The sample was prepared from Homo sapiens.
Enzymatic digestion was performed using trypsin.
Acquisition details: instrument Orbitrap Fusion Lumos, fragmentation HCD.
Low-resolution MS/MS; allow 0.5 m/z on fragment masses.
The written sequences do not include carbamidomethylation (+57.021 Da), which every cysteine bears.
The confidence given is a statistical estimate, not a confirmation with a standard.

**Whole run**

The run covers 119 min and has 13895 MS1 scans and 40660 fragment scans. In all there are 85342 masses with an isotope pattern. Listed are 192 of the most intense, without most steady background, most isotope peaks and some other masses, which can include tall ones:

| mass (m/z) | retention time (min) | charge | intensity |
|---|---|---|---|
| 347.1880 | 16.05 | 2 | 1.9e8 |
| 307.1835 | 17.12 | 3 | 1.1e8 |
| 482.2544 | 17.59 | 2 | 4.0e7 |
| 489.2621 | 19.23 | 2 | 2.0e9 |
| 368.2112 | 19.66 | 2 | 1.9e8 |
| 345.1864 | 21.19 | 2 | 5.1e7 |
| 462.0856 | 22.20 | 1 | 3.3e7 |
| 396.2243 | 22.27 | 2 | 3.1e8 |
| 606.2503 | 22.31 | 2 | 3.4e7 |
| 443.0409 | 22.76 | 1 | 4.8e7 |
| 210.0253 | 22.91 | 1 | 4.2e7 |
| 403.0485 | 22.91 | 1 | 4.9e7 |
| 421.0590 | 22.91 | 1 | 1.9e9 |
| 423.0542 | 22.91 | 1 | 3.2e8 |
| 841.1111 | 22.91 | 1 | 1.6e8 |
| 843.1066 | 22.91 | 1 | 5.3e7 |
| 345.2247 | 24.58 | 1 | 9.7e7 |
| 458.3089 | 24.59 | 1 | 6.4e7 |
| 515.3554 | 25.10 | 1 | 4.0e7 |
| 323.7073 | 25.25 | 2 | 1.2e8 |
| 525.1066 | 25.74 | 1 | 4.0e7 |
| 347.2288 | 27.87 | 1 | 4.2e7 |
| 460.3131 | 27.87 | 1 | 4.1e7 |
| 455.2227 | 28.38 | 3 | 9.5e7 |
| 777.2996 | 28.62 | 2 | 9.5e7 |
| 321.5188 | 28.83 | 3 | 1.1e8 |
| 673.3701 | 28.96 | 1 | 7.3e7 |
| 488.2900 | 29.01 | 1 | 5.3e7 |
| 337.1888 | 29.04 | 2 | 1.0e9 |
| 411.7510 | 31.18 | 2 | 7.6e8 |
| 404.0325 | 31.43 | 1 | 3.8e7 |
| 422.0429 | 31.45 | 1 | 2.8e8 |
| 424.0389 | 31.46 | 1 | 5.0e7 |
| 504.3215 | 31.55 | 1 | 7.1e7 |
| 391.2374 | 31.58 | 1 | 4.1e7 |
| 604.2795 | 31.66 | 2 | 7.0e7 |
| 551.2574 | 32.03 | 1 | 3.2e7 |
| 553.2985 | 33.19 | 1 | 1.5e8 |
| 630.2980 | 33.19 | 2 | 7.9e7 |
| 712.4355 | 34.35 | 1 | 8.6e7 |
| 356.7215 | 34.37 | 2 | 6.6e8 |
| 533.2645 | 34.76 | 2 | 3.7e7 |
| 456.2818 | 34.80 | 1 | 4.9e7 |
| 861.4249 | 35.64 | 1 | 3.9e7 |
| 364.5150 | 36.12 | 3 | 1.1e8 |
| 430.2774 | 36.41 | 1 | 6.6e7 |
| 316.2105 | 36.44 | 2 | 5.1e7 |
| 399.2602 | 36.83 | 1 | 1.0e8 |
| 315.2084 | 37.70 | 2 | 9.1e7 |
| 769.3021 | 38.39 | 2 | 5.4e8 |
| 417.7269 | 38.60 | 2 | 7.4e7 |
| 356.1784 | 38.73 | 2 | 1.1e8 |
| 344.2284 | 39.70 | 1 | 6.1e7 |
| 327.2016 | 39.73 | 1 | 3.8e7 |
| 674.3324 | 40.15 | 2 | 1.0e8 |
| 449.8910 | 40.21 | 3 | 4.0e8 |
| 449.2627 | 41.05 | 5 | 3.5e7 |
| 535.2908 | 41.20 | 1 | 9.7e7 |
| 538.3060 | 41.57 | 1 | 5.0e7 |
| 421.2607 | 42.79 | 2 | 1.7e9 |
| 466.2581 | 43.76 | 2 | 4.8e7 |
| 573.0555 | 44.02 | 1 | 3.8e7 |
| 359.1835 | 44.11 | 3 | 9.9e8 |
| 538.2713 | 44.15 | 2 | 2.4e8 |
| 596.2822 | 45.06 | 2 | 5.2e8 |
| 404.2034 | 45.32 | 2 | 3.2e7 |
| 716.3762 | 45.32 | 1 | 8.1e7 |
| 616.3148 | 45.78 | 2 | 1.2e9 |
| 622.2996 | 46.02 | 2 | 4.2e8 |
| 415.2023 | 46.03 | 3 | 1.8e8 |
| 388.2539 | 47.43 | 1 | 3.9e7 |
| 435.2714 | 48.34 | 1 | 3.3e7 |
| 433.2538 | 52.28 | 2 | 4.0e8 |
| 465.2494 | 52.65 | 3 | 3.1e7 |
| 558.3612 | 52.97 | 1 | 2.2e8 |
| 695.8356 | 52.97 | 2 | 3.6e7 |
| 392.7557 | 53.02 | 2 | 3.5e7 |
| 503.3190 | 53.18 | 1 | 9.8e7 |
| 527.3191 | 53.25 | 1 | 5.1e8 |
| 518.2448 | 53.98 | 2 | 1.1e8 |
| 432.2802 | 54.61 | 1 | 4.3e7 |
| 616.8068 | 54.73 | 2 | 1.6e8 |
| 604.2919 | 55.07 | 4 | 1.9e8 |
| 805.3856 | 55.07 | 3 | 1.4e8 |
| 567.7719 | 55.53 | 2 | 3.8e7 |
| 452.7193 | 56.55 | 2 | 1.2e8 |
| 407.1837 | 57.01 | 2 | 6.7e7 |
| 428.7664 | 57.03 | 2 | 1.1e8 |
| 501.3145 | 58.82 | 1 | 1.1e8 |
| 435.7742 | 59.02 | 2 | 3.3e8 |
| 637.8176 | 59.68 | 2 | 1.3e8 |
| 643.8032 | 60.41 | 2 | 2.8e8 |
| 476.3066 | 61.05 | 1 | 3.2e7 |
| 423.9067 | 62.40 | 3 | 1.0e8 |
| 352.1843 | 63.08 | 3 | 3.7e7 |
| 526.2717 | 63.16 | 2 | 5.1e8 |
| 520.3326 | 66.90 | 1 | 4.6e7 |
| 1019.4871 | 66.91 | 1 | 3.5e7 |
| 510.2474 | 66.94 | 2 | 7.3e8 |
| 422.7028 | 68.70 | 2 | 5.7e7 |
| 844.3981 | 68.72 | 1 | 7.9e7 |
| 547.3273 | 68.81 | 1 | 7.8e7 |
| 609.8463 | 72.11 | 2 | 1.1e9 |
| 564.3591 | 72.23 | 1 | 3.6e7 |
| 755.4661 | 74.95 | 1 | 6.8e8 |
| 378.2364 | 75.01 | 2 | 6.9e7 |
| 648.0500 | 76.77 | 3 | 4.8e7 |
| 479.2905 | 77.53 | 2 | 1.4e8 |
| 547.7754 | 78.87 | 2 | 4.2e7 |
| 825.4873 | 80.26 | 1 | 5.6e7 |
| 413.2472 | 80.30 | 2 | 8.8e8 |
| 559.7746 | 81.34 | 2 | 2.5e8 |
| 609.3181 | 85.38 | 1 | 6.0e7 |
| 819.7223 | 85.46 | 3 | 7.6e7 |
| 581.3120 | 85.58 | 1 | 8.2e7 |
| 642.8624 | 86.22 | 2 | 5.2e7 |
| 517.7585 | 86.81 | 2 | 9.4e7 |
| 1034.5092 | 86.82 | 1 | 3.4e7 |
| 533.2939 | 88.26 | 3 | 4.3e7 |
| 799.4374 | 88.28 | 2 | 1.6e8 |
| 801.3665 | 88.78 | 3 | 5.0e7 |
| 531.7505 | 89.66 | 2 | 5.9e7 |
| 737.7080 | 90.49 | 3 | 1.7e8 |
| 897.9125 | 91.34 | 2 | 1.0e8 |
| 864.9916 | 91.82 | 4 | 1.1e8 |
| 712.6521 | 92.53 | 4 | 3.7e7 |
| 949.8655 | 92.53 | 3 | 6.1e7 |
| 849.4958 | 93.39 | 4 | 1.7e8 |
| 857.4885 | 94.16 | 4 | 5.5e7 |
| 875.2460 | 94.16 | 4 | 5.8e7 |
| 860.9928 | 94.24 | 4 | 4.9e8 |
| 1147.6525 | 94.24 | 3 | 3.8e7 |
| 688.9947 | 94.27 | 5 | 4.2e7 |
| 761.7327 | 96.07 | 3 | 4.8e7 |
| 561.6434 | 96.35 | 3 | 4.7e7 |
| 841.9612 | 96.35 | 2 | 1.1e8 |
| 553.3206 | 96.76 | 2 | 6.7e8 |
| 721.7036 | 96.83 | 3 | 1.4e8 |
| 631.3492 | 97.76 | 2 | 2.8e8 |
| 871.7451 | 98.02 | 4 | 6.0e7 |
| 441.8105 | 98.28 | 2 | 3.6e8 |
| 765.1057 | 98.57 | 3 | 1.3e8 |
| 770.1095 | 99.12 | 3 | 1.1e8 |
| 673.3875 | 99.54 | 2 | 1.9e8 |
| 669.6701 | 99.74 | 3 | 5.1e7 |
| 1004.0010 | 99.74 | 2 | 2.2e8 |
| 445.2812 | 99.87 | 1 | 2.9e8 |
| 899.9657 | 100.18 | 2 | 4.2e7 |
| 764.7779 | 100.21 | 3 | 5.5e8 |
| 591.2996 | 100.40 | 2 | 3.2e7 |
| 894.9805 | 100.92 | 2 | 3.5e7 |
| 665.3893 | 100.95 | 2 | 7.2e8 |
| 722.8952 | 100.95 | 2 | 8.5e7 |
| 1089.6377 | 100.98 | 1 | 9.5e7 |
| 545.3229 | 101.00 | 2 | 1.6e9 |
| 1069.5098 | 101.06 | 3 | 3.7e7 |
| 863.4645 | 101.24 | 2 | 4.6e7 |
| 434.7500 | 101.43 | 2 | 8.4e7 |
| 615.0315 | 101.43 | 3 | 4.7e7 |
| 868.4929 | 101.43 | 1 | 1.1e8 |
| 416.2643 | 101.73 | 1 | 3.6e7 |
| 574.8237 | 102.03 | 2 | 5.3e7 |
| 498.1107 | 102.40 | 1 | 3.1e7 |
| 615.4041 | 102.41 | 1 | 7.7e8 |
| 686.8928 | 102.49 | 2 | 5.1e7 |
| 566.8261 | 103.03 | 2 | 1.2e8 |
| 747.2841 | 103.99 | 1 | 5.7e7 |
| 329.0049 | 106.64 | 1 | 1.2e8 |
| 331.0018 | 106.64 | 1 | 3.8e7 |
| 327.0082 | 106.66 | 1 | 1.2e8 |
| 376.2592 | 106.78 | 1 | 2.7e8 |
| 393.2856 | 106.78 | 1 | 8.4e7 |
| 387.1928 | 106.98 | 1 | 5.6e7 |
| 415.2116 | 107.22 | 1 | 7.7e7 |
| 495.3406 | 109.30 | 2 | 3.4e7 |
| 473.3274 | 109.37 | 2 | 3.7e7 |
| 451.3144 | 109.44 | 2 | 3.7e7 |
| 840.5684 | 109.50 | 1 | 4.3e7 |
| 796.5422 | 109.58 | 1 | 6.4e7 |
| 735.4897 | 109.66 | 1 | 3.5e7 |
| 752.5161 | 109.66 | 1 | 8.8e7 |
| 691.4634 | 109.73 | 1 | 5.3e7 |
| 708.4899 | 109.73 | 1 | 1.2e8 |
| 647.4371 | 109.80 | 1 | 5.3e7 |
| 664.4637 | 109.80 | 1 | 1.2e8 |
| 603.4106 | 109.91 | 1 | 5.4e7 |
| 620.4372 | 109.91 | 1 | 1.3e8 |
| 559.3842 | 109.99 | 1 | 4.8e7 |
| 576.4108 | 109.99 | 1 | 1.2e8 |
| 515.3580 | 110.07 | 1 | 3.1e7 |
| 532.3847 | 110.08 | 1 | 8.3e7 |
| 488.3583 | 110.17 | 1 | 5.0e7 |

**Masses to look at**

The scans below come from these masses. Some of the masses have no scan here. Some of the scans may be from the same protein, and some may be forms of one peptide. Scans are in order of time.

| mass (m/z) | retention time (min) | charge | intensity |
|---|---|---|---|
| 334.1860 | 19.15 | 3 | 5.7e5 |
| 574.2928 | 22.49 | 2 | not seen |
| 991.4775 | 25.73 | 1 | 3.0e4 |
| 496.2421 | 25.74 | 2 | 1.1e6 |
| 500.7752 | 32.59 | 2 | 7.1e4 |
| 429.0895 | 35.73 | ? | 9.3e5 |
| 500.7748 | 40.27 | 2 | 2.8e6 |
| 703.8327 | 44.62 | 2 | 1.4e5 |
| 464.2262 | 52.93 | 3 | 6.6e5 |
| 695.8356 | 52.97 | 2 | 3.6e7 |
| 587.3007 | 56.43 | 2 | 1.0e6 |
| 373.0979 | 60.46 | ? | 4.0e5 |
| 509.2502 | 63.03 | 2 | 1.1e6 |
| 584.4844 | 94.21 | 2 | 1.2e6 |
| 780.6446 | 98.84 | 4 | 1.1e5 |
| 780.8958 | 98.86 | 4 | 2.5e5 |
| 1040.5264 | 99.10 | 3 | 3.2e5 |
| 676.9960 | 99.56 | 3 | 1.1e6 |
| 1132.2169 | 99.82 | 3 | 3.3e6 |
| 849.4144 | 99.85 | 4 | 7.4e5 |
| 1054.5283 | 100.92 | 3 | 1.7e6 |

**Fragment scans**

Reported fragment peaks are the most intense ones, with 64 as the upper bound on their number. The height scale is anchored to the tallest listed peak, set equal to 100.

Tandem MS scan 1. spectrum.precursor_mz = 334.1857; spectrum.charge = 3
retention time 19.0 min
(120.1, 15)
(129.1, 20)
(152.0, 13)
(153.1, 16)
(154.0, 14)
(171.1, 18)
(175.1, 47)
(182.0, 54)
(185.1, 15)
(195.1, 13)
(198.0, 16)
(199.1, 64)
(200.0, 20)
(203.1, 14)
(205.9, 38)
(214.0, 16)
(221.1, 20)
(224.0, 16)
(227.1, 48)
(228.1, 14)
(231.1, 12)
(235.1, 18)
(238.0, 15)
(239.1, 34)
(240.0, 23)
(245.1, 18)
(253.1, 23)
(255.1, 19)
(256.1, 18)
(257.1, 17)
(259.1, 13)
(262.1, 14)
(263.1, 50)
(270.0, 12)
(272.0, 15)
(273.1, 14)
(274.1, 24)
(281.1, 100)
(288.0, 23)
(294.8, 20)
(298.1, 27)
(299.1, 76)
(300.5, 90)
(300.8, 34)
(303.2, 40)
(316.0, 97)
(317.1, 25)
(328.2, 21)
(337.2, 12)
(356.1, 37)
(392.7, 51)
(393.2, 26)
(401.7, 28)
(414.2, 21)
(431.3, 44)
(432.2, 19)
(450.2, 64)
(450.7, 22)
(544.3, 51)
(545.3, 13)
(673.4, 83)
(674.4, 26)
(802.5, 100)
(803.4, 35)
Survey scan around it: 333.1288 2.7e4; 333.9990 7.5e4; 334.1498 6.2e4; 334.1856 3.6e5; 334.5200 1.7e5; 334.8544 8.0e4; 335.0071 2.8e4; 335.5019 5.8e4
Proposed peptide: TPEELQKR (confident, 99%)
Protein: Small nuclear ribonucleoprotein Sm D2 (SNRPD2, P62316)
Peak identities: y1 = 175.1, y2 = 303.2, y3 = 431.3, y4 = 544.3, y5 = 673.4, y5++ = 337.2, y6 = 802.5, y6++ = 401.7, y7++ = 450.2, y7+++ = 300.8, b2 = 199.1, b3 = 328.2, a2 = 171.1, y3-NH3 or b7++ = 414.2, y4 isotope = 545.3, y5 isotope = 674.4, y6 isotope = 803.4

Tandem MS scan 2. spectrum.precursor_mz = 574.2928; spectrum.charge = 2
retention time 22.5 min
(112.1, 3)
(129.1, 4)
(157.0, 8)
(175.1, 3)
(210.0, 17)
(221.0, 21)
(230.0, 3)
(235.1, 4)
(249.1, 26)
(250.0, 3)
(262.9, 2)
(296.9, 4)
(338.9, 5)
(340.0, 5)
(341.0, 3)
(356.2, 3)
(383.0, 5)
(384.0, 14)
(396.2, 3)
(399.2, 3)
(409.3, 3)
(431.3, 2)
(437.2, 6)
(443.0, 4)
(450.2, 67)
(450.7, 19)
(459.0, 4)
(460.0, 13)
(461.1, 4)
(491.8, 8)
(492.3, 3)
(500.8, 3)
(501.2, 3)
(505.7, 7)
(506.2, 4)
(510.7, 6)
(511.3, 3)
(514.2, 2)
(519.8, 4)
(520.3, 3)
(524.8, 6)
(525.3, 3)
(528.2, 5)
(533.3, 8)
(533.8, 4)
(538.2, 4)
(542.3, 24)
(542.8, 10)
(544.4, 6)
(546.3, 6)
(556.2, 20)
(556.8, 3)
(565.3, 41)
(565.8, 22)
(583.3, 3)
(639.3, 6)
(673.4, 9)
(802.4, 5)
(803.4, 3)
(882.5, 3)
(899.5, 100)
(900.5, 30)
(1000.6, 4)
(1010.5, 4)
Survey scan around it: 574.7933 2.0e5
Relative to scan 1, this peptide measures about 147.04 Da heavier. Shared peaks include scan 1's y1, y3, y4, y5, y6 and y7++.
Proposed peptide: M[+15.9949]TPEELQKR (confident, 99%)
Protein: Small nuclear ribonucleoprotein Sm D2 (SNRPD2, P62316)
Peak identities: y1 = 175.1, y3 = 431.3, y4 = 544.4, y5 = 673.4, y6 = 802.4, y7 = 899.5, y7++ = 450.2, y8 = 1000.6, b2 = 249.1, y1-H2O = 157.0, y7-NH3 = 882.5, a2 = 221.0, precursor-H2O++ = 565.3, y6 isotope = 803.4, y7 isotope = 900.5

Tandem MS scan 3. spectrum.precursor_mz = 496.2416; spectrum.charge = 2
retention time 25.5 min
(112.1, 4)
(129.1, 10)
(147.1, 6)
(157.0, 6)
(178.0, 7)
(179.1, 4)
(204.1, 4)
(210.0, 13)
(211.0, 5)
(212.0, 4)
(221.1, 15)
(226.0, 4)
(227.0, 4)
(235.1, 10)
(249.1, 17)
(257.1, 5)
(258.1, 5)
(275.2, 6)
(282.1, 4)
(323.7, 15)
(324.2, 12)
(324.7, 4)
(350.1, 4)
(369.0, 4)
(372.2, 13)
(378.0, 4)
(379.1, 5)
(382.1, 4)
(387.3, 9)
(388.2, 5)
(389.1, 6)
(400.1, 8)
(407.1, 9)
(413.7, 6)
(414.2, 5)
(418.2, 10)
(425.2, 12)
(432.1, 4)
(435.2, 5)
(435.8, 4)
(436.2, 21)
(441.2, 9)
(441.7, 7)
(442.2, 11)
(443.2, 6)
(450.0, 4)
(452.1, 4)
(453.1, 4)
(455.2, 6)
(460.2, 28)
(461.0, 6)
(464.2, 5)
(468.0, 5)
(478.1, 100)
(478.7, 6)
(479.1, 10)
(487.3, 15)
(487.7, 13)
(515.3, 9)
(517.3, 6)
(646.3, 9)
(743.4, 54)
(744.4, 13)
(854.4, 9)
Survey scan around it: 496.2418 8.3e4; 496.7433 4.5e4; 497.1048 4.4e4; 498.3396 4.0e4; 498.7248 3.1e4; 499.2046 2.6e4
Against scan 2, this peptide measures about 156.10 Da lighter. The peaks in common include scan 2's b2. Shifted by that mass, divided by the ion's charge: scan 2's y3 to 275.2 (y2 here), y5 to 517.3 (y4 here), y6 to 646.3 (y5 here), y7 to 743.4 (y6 here), y7++ to 372.2 (y6++ here).
Proposed peptide: M[+15.9949]TPEELQK (confident, 99%)
Protein: Small nuclear ribonucleoprotein Sm D2 (SNRPD2, P62316)
Peak identities: y1 = 147.1, y2 = 275.2, y4 = 517.3, y5 = 646.3, y5++ = 323.7, y6 = 743.4, y6++ = 372.2, b2 = 249.1, y1-H2O = 129.1, y2-H2O = 257.1, a2 = 221.1, precursor-H2O++ = 487.3, y6 isotope = 744.4

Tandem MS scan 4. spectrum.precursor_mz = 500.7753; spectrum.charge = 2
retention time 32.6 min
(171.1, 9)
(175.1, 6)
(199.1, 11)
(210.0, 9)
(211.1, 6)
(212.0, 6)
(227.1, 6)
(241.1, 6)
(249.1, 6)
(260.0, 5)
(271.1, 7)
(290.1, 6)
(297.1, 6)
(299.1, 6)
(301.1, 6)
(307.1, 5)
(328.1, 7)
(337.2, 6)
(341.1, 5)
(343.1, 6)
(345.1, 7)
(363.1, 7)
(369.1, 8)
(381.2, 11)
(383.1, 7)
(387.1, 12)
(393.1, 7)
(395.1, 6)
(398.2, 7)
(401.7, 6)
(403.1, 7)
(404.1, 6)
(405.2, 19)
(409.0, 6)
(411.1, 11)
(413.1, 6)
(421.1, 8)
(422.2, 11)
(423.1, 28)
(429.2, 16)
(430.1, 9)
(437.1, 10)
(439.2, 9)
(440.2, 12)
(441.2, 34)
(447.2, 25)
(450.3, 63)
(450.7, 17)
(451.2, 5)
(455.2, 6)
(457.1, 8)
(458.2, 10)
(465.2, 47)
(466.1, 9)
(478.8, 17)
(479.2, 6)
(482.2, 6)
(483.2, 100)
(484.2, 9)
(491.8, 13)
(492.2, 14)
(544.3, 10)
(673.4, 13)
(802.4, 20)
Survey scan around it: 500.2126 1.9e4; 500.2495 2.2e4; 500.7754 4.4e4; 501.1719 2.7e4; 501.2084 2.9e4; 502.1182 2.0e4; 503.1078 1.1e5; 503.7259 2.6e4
Same neutral mass as scan 1, in a different charge state, but 14 min later. Shared peaks include scan 1's b2, b3, y1, y4, y5, y6 and y7++.
Proposed peptide: TPEELQKR (confident, 98%)
Protein: Small nuclear ribonucleoprotein Sm D2 (SNRPD2, P62316)
Peak identities: y1 = 175.1, y4 = 544.3, y5 = 673.4, y6 = 802.4, y7++ = 450.3, b2 = 199.1, b3 = 328.1, b4 = 457.1, y7-H2O++ = 441.2, b4-H2O = 439.2, a2 = 171.1, precursor-H2O++ = 491.8

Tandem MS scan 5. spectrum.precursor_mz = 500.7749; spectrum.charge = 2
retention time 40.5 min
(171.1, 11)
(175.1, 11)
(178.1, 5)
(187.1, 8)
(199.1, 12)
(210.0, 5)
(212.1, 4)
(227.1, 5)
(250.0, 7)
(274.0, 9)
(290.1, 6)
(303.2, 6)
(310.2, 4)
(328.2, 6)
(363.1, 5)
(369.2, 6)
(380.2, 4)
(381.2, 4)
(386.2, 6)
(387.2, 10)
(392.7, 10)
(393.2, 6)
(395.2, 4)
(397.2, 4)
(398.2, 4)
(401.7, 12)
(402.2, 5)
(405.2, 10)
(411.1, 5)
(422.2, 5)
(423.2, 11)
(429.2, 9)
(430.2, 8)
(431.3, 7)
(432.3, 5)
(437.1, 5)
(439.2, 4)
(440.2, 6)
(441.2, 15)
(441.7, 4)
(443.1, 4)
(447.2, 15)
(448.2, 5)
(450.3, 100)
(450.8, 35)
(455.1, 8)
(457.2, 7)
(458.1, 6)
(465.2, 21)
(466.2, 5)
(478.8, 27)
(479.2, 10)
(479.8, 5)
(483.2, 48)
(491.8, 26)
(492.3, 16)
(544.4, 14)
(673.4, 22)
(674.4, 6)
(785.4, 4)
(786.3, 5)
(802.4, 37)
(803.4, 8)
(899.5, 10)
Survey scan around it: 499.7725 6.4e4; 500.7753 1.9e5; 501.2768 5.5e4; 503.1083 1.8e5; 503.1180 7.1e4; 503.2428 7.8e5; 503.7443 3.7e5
Same neutral mass as scan 1, in a different charge state, but 22 min later. Recurring here: scan 1's b3, y1, y2, y4, y5, y6, y6++ and y7++.
Proposed peptide: TPEELQKR (confident, 99%)
Protein: Small nuclear ribonucleoprotein Sm D2 (SNRPD2, P62316)
Peak identities: y1 = 175.1, y2 = 303.2, y4 = 544.4, y5 = 673.4, y6 = 802.4, y6++ = 401.7, y7 = 899.5, y7++ = 450.3, b2 = 199.1, b3 = 328.2, b4 = 457.2, y6-NH3 = 785.4, y6-H2O++ = 392.7, y7-H2O++ = 441.2, b3-H2O = 310.2, b4-H2O = 439.2, a2 = 171.1, a4 = 429.2, precursor-H2O++ = 491.8, y5 isotope = 674.4, y6 isotope = 803.4

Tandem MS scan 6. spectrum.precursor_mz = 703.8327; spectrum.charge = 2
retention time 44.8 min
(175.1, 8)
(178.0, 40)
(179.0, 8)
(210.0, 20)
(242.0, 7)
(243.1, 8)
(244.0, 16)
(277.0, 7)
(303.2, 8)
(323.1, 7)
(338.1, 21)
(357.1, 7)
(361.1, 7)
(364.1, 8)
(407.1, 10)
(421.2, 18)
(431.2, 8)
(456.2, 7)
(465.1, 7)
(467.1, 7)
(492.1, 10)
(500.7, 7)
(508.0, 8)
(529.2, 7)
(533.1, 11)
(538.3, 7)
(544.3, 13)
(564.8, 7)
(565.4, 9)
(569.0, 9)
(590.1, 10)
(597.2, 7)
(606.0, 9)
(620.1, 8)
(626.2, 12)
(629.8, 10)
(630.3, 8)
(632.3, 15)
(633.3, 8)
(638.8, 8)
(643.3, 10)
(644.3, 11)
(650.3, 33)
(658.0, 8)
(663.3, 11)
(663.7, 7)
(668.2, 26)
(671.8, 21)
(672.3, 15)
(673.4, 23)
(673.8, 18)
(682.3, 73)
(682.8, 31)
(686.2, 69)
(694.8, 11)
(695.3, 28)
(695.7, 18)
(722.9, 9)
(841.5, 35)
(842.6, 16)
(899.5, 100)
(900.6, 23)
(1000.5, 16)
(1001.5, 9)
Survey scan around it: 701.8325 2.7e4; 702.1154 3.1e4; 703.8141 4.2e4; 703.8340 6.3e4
Relative to scan 2, the neutral mass is about 259.08 Da heavier. Shared peaks include scan 2's y1, y3, y4, y5, y7 and y8. Moved by the same mass: that scan's b2 to 508.0 (b4 here).
Proposed peptide: [+43.0058]-SEM[+15.9949]TPEELQKR (probable, 85%)
Protein: Small nuclear ribonucleoprotein Sm D2 (SNRPD2, P62316)
Peak identities: y1 = 175.1, y2 = 303.2, y3 = 431.2, y4 = 544.3, y5 = 673.4, y7 = 899.5, y8 = 1000.5, y8++ = 500.7, y10++ = 638.8, b3 = 407.1, b4 = 508.0, b2-H2O = 242.0, precursor-H2O++ = 694.8, y7 isotope = 900.6, y8 isotope = 1001.5

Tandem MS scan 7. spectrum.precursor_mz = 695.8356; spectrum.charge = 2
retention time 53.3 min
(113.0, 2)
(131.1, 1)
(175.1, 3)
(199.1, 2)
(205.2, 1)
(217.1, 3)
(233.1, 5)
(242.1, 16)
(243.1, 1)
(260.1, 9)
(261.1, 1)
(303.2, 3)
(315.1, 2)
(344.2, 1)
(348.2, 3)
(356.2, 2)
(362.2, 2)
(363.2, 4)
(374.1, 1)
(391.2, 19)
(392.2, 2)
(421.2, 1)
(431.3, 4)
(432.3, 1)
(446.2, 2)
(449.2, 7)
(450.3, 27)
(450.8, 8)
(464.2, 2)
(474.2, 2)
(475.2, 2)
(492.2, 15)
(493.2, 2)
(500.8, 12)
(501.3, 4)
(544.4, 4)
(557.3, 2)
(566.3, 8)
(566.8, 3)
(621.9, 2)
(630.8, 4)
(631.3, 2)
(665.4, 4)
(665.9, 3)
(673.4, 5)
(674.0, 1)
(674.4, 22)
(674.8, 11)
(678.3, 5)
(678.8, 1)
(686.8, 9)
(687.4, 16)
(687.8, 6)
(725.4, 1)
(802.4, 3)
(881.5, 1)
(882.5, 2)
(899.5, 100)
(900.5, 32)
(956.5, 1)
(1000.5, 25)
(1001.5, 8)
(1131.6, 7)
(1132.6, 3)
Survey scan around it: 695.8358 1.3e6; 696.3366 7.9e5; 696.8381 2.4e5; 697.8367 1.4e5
Compared with scan 6, this peptide measures about 15.99 Da lighter. Recurring here: scan 6's y1, y2, y3, y4, y5, y7, y8 and y8++. Shifted by that mass, divided by the ion's charge: that scan's b3 to 391.2, b4 to 492.2, y10++ to 630.8.
Proposed peptide: [+43.0058]-SEMTPEELQKR (probable, 90%)
Protein: Small nuclear ribonucleoprotein Sm D2 (SNRPD2, P62316)
Peak identities: y1 = 175.1, y2 = 303.2, y3 = 431.3, y4 = 544.4, y5 = 673.4, y6 = 802.4, y7 = 899.5, y7++ = 450.3, y8 = 1000.5, y8++ = 500.8, y9 = 1131.6, y9++ = 566.3, y10++ = 630.8, b1 = 131.1, b2 = 260.1, b3 = 391.2, b4 = 492.2, y7-NH3 = 882.5, y10-H2O++ = 621.9, b2-H2O = 242.1, b4-H2O = 474.2, a3 = 363.2, a4 = 464.2, precursor-H2O++ = 686.8, b3 isotope = 392.2, y3 isotope = 432.3, b4 isotope = 493.2, y7 isotope = 900.5, y8 isotope = 1001.5, y9 isotope = 1132.6

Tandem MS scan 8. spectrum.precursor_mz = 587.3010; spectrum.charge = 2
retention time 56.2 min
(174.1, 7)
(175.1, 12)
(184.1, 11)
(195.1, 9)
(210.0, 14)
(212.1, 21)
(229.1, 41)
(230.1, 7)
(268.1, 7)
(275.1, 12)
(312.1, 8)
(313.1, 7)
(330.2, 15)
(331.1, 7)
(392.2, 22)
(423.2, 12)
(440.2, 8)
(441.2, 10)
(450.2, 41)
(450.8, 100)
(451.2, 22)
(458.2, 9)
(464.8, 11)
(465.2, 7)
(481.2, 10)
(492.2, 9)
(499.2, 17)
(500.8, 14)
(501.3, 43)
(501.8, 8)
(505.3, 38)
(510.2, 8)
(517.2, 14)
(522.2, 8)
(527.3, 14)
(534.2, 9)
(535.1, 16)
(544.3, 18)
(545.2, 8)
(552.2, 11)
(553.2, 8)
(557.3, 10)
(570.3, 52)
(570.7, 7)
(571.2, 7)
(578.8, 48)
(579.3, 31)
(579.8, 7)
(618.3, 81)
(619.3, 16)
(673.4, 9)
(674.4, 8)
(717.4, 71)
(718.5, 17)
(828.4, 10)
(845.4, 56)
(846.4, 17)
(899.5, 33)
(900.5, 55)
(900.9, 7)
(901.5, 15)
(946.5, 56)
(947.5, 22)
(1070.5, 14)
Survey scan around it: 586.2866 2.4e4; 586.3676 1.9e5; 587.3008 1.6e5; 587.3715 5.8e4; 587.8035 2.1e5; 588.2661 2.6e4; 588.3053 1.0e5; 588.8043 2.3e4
Relative to scan 2, this peptide measures about 26.02 Da heavier. Recurring here: scan 2's y1, y4, y5, y7 and y7++. Moved by the same mass: scan 2's b2 to 275.1.
Proposed peptide: [+42.0106]-MTPEELQKR (probable, 90%)
Protein: Small nuclear ribonucleoprotein Sm D2 (SNRPD2, P62316)
Peak identities: y1 = 175.1, y4 = 544.3, y5 = 673.4, y7 = 899.5, y7++ = 450.2, b1 = 174.1, b2 = 275.1, y4-NH3 = 527.3, precursor-NH3++ = 579.3, y4 isotope = 545.2

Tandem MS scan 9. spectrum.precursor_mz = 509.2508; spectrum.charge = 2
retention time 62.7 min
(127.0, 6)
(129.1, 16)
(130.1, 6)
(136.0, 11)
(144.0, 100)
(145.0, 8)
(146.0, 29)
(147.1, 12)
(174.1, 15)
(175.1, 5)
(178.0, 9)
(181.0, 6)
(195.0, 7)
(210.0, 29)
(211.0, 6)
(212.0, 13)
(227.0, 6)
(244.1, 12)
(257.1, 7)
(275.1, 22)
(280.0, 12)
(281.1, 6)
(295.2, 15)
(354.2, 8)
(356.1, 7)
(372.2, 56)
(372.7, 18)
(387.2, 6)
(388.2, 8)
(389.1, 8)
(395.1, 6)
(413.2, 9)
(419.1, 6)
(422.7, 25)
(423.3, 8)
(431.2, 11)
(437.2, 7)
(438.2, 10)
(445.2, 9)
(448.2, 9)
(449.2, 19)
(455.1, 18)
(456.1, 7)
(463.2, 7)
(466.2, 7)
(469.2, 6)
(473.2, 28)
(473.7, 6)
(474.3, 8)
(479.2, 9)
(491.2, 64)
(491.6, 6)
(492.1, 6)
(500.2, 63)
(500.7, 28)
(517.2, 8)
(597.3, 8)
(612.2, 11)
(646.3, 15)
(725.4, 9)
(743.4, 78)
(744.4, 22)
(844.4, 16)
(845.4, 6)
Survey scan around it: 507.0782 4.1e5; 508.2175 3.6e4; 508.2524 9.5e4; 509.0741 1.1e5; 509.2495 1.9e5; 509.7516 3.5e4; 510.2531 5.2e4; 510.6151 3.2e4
Compared with scan 8, this peptide measures about 156.10 Da lighter. Shared peaks include that scan's b1. Moved by the same mass: that scan's y4 to 388.2 (y3 here), y5 to 517.2 (y4 here), y7 to 743.4 (y6 here).
Proposed peptide: [+42.0106]-MTPEELQK (confident, 99%)
Protein: Small nuclear ribonucleoprotein Sm D2 (SNRPD2, P62316)
Peak identities: y1 = 147.1, y3 = 388.2, y4 = 517.2, y5 = 646.3, y6 = 743.4, y7 = 844.4, y7++ = 422.7, b1 = 174.1, b3 = 372.2, y1-H2O = 129.1, b2-H2O = 257.1, b3-H2O = 354.2, b5-H2O = 612.2, a1 = 146.0, a4 = 473.2, b2 or y2 = 275.1, y6-H2O or b6-H2O = 725.4, precursor-H2O++ = 500.2, y6 isotope = 744.4, y7 isotope = 845.4

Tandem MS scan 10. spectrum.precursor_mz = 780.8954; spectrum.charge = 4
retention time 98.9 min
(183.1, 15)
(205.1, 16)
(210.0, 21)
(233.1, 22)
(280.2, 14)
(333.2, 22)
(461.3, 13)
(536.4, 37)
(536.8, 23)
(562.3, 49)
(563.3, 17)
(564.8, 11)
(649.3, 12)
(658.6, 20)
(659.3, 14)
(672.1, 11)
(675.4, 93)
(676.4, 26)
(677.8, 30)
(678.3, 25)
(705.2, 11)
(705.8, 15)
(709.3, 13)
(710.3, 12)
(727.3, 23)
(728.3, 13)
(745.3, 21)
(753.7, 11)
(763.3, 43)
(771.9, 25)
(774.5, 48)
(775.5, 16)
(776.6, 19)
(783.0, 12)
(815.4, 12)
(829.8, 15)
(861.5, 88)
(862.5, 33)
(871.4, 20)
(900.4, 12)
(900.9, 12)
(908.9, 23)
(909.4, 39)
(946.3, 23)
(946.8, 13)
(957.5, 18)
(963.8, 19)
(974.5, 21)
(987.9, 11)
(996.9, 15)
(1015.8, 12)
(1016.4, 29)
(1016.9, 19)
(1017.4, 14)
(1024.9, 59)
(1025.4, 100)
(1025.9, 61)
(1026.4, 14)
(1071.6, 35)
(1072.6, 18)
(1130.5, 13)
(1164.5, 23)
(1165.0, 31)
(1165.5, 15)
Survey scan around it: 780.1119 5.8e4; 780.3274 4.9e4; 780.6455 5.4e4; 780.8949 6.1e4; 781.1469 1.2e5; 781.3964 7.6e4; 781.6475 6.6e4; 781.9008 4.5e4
Proposed peptide: MTPEELQKREEEEFNTGPLSVLTQSVK isolated at M+1 (likely, 80%); else MTPEELQKREEEEFN[+0.9840]TGPLSVLTQSVK (unlikely, 15%)
Protein: Small nuclear ribonucleoprotein Sm D2 (SNRPD2, P62316)
Peak identities, assuming the first: y3 = 333.2, y4 = 461.3, y5 = 562.3, y6 = 675.4, y7 = 774.5, y8 = 861.5, y9 = 974.5, y10 = 1071.6, y10++ = 536.4, y11++ = 564.8, b2 = 233.1, b8 = 957.5, b13++ = 815.4, b17++ = 1025.4, b19++ = 1130.5, a2 = 205.1, b16++ or y26+++ = 996.9, y5 isotope = 563.3, y6 isotope = 676.4, y7 isotope = 775.5, y8 isotope = 862.5, y10 isotope = 1072.6

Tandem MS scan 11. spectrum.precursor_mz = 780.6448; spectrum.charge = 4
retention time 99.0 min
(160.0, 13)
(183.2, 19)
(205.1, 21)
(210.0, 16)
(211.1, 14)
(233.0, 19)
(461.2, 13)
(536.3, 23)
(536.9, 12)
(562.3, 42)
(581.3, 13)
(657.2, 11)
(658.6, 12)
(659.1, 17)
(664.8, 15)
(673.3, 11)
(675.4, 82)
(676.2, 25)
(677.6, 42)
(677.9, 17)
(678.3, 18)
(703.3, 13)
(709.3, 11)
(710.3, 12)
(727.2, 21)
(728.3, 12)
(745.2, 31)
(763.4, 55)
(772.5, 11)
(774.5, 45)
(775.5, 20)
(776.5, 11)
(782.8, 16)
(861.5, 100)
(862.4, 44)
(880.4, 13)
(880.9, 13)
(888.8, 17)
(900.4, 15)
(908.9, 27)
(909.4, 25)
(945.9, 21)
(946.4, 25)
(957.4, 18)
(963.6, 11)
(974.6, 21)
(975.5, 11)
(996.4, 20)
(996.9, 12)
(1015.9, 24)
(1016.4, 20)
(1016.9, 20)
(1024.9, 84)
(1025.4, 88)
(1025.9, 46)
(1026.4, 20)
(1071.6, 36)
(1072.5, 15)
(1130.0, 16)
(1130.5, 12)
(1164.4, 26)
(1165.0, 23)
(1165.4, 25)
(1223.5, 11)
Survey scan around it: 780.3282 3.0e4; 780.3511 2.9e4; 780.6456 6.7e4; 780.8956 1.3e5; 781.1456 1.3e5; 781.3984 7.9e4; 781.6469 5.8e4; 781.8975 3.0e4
Proposed peptide: MTPEELQKREEEEFNTGPLSVLTQSVK (confident, 99%)
Protein: Small nuclear ribonucleoprotein Sm D2 (SNRPD2, P62316)
Peak identities: y4 = 461.2, y5 = 562.3, y6 = 675.4, y7 = 774.5, y8 = 861.5, y9 = 974.6, y10 = 1071.6, y10++ = 536.3, b2 = 233.0, b8 = 957.4, b14++ = 888.8, b15++ = 945.9, b16++ = 996.4, b17++ = 1025.4, b19++ = 1130.0, a2 = 205.1, a6 = 673.3, y6 isotope = 676.2, y7 isotope = 775.5, y8 isotope = 862.4, y9 isotope = 975.5, y10 isotope = 1072.5

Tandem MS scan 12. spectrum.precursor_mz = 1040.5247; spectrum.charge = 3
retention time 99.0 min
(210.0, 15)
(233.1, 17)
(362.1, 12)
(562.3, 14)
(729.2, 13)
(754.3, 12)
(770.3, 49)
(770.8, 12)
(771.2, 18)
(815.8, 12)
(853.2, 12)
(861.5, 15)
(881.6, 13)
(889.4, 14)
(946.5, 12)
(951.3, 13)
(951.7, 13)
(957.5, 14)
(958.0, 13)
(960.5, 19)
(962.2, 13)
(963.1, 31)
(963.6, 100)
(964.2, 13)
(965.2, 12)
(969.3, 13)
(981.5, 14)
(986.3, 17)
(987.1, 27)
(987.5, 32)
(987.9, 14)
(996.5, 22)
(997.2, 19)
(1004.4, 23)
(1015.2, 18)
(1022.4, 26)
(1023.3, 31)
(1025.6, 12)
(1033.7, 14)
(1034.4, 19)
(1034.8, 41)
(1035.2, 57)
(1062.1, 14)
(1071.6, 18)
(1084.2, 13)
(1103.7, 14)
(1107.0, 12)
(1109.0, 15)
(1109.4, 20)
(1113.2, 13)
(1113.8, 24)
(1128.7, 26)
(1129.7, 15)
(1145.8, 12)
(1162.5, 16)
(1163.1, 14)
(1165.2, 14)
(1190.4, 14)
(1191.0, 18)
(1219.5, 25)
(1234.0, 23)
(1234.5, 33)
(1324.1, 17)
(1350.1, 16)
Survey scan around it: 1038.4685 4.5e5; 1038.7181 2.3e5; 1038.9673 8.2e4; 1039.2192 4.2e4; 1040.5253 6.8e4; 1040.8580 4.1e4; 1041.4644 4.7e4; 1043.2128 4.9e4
Same neutral mass as scan 11, in a different charge state and at about the same time. The peaks in common include that scan's b2, b8, b16++, y5, y8 and y10.
Proposed peptide: MTPEELQKREEEEFNTGPLSVLTQSVK (probable, 90%)
Protein: Small nuclear ribonucleoprotein Sm D2 (SNRPD2, P62316)
Peak identities: y5 = 562.3, y8 = 861.5, y10 = 1071.6, y11 = 1128.7, y18++ = 1004.4, y25+++ = 963.6, b2 = 233.1, b8 = 957.5, b16++ = 996.5, b16-H2O++ = 987.5, b13++ or b21+++ = 815.8, precursor-H2O+++ = 1034.8, y11 isotope = 1129.7

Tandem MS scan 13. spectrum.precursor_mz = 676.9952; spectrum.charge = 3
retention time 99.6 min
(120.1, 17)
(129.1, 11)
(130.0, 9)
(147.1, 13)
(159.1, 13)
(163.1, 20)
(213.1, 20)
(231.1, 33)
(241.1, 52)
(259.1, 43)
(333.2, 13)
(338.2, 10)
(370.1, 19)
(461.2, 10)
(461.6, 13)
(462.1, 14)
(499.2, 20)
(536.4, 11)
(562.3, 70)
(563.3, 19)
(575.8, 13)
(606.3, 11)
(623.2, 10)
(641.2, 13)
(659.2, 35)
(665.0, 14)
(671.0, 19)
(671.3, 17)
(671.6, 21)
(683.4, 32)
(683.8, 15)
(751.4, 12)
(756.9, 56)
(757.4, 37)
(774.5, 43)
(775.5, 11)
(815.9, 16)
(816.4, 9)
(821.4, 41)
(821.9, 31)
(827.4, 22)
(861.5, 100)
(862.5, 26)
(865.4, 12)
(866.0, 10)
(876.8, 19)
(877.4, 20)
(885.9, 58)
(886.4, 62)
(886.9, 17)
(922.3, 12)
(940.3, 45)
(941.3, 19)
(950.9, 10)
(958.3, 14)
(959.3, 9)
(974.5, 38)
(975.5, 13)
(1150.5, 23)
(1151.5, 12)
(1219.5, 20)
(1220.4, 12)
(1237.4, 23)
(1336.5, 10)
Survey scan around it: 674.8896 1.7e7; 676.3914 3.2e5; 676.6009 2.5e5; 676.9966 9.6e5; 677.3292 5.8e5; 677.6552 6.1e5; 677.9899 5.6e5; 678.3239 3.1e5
Proposed peptide: none found

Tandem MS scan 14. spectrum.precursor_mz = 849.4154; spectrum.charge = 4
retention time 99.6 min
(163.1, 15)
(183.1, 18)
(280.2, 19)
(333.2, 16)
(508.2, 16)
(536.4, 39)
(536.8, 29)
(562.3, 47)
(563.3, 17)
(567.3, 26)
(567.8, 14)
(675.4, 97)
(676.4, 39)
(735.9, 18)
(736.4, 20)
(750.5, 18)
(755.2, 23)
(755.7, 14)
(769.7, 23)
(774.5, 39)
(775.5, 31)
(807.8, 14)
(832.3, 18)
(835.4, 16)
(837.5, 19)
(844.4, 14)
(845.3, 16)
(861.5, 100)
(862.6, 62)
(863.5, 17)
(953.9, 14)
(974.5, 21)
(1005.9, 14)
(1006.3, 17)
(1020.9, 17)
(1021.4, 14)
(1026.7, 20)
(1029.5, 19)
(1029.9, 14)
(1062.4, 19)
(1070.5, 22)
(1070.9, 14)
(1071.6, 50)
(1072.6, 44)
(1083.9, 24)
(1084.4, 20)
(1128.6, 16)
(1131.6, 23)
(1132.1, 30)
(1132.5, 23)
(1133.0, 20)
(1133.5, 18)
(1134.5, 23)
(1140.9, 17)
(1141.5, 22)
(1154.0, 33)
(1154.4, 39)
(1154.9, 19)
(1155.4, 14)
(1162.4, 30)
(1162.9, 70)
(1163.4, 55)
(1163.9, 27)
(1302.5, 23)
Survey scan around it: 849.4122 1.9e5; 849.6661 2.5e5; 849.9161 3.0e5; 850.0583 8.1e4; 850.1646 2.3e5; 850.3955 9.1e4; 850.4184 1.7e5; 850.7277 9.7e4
Proposed peptide: [+43.0058]-SEM[+15.9949]TPEELQKREEEEFNTGPLSVLTQSVK (unlikely, 30%)
Protein: Small nuclear ribonucleoprotein Sm D2 (SNRPD2, P62316), if the peptide is right
Peak identities: y3 = 333.2, y5 = 562.3, y6 = 675.4, y7 = 774.5, y8 = 861.5, y9 = 974.5, y10 = 1071.6, y10++ = 536.4, y11 = 1128.6, b4 = 508.2, b16++ = 1026.7, b18++ = 1134.5, b19++ = 1162.9, a7 = 835.4, b17++ or b28+++ = 1083.9, y5 isotope = 563.3, y6 isotope = 676.4, y8 isotope = 862.6

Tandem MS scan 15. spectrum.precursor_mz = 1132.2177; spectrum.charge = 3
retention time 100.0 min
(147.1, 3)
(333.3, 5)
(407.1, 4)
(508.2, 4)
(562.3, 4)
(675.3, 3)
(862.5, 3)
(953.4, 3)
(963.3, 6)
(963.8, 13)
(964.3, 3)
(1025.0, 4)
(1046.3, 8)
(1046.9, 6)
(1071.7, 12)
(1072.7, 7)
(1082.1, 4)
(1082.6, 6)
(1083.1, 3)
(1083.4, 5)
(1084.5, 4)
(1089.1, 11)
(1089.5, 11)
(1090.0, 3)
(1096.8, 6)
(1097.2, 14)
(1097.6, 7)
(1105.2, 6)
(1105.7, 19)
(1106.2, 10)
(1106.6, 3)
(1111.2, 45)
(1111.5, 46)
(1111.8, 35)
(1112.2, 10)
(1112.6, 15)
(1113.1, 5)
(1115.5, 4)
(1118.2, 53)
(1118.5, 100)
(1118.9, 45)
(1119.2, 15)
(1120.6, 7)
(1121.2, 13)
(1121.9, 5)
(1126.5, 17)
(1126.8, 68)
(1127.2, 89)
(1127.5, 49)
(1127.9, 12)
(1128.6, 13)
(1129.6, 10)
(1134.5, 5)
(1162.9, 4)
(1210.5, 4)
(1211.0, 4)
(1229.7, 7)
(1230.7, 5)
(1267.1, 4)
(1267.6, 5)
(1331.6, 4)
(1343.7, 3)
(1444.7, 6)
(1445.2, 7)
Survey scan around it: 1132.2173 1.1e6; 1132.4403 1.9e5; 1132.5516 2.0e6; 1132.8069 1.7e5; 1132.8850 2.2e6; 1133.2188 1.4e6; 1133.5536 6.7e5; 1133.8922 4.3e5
Proposed peptide: [+43.0058]-SEM[+15.9949]TPEELQKREEEEFNTGPLSVLTQSVK (unlikely, 30%)
Protein: Small nuclear ribonucleoprotein Sm D2 (SNRPD2, P62316), if the peptide is right
Peak identities: y1 = 147.1, y3 = 333.3, y5 = 562.3, y6 = 675.3, y10 = 1071.7, y12 = 1229.7, y13 = 1343.7, y19++ = 1082.1, y25+++ = 963.3, y28+++ = 1089.1, b3 = 407.1, b4 = 508.2, b20++ = 1211.0, b21++ = 1267.6, precursor-H2O+++ = 1126.5, y10 isotope = 1072.7, y12 isotope = 1230.7

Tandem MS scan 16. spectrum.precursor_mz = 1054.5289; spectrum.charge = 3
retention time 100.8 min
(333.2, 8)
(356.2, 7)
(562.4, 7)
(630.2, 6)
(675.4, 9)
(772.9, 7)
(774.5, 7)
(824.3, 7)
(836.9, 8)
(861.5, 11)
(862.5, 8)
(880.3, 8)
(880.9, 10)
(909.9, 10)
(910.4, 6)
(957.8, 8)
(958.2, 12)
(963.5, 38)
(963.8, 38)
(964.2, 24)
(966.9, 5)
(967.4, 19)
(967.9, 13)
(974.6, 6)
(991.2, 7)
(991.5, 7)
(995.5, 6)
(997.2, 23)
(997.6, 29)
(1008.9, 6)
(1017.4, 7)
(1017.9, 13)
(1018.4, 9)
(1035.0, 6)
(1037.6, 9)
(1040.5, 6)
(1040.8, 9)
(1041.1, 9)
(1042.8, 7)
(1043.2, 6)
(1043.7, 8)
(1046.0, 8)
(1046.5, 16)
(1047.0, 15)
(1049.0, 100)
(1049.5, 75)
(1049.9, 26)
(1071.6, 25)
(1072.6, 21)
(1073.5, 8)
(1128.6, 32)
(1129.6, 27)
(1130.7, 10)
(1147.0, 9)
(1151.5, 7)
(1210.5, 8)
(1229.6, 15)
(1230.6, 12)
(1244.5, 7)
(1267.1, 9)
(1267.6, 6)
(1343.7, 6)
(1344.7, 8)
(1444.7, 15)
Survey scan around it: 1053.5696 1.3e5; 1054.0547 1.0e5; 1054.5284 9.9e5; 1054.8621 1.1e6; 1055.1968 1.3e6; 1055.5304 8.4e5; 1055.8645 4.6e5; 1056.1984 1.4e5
Against scan 12, this peptide measures about 42.01 Da heavier. The peaks in common include that scan's y5, y8, y10, y11 and y25+++. Moved by the same mass, divided by the ion's charge: scan 12's b16++ to 1017.9.
Proposed peptide: [+42.0106]-MTPEELQKREEEEFNTGPLSVLTQSVK (confident, 99%)
Protein: Small nuclear ribonucleoprotein Sm D2 (SNRPD2, P62316)
Peak identities: y3 = 333.2, y5 = 562.4, y6 = 675.4, y7 = 774.5, y8 = 861.5, y9 = 974.6, y10 = 1071.6, y11 = 1128.6, y12 = 1229.6, y13 = 1343.7, y21++ = 1210.5, y22++ = 1267.1, y25++ = 1444.7, y25+++ = 963.5, y26+++ = 997.2, b5 = 630.2, b14++ = 909.9, b15++ = 966.9, b16++ = 1017.9, b17++ = 1046.5, b10-NH3 = 1267.6, y10 isotope = 1072.6, y11 isotope = 1129.6, y12 isotope = 1230.6

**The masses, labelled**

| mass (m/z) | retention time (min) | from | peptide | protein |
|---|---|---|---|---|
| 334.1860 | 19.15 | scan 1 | TPEELQKR | SNRPD2 |
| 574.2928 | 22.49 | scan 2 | M[+15.9949]TPEELQKR | SNRPD2 |
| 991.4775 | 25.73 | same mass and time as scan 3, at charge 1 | M[+15.9949]TPEELQK | SNRPD2 |
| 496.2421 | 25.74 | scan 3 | M[+15.9949]TPEELQK | SNRPD2 |
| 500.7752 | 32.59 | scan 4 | TPEELQKR | SNRPD2 |
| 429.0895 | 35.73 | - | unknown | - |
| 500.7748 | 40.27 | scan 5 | TPEELQKR | SNRPD2 |
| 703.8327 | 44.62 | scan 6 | [+43.0058]-SEM[+15.9949]TPEELQKR | SNRPD2 |
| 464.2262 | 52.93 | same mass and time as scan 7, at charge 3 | [+43.0058]-SEMTPEELQKR | SNRPD2 |
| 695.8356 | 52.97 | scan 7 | [+43.0058]-SEMTPEELQKR | SNRPD2 |
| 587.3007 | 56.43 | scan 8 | [+42.0106]-MTPEELQKR | SNRPD2 |
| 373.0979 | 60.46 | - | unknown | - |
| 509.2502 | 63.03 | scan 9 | [+42.0106]-MTPEELQK | SNRPD2 |
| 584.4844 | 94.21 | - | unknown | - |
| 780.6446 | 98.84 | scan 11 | MTPEELQKREEEEFNTGPLSVLTQSVK | SNRPD2 |
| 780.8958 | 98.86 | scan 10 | MTPEELQKREEEEFNTGPLSVLTQSVK isolated at M+1 (uncertain) | SNRPD2 |
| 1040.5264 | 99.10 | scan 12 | MTPEELQKREEEEFNTGPLSVLTQSVK | SNRPD2 |
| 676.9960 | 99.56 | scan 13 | unknown | - |
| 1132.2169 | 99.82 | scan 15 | [+43.0058]-SEM[+15.9949]TPEELQKREEEEFNTGPLSVLTQSVK (only a guess) | SNRPD2, if the peptide is right |
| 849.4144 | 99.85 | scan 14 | [+43.0058]-SEM[+15.9949]TPEELQKREEEEFNTGPLSVLTQSVK (only a guess) | SNRPD2, if the peptide is right |
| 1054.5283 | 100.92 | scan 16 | [+42.0106]-MTPEELQKREEEEFNTGPLSVLTQSVK | SNRPD2 |

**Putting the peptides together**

- Scans 1, 2, 3, 4, 5, 6, 7, 8, 9, 10, 11, 12 and 16: 5 peptides of Small nuclear ribonucleoprotein Sm D2 (SNRPD2, P62316). These scans cover residues 9-37 of its 118 residues. Scans 14 and 15 may belong here too.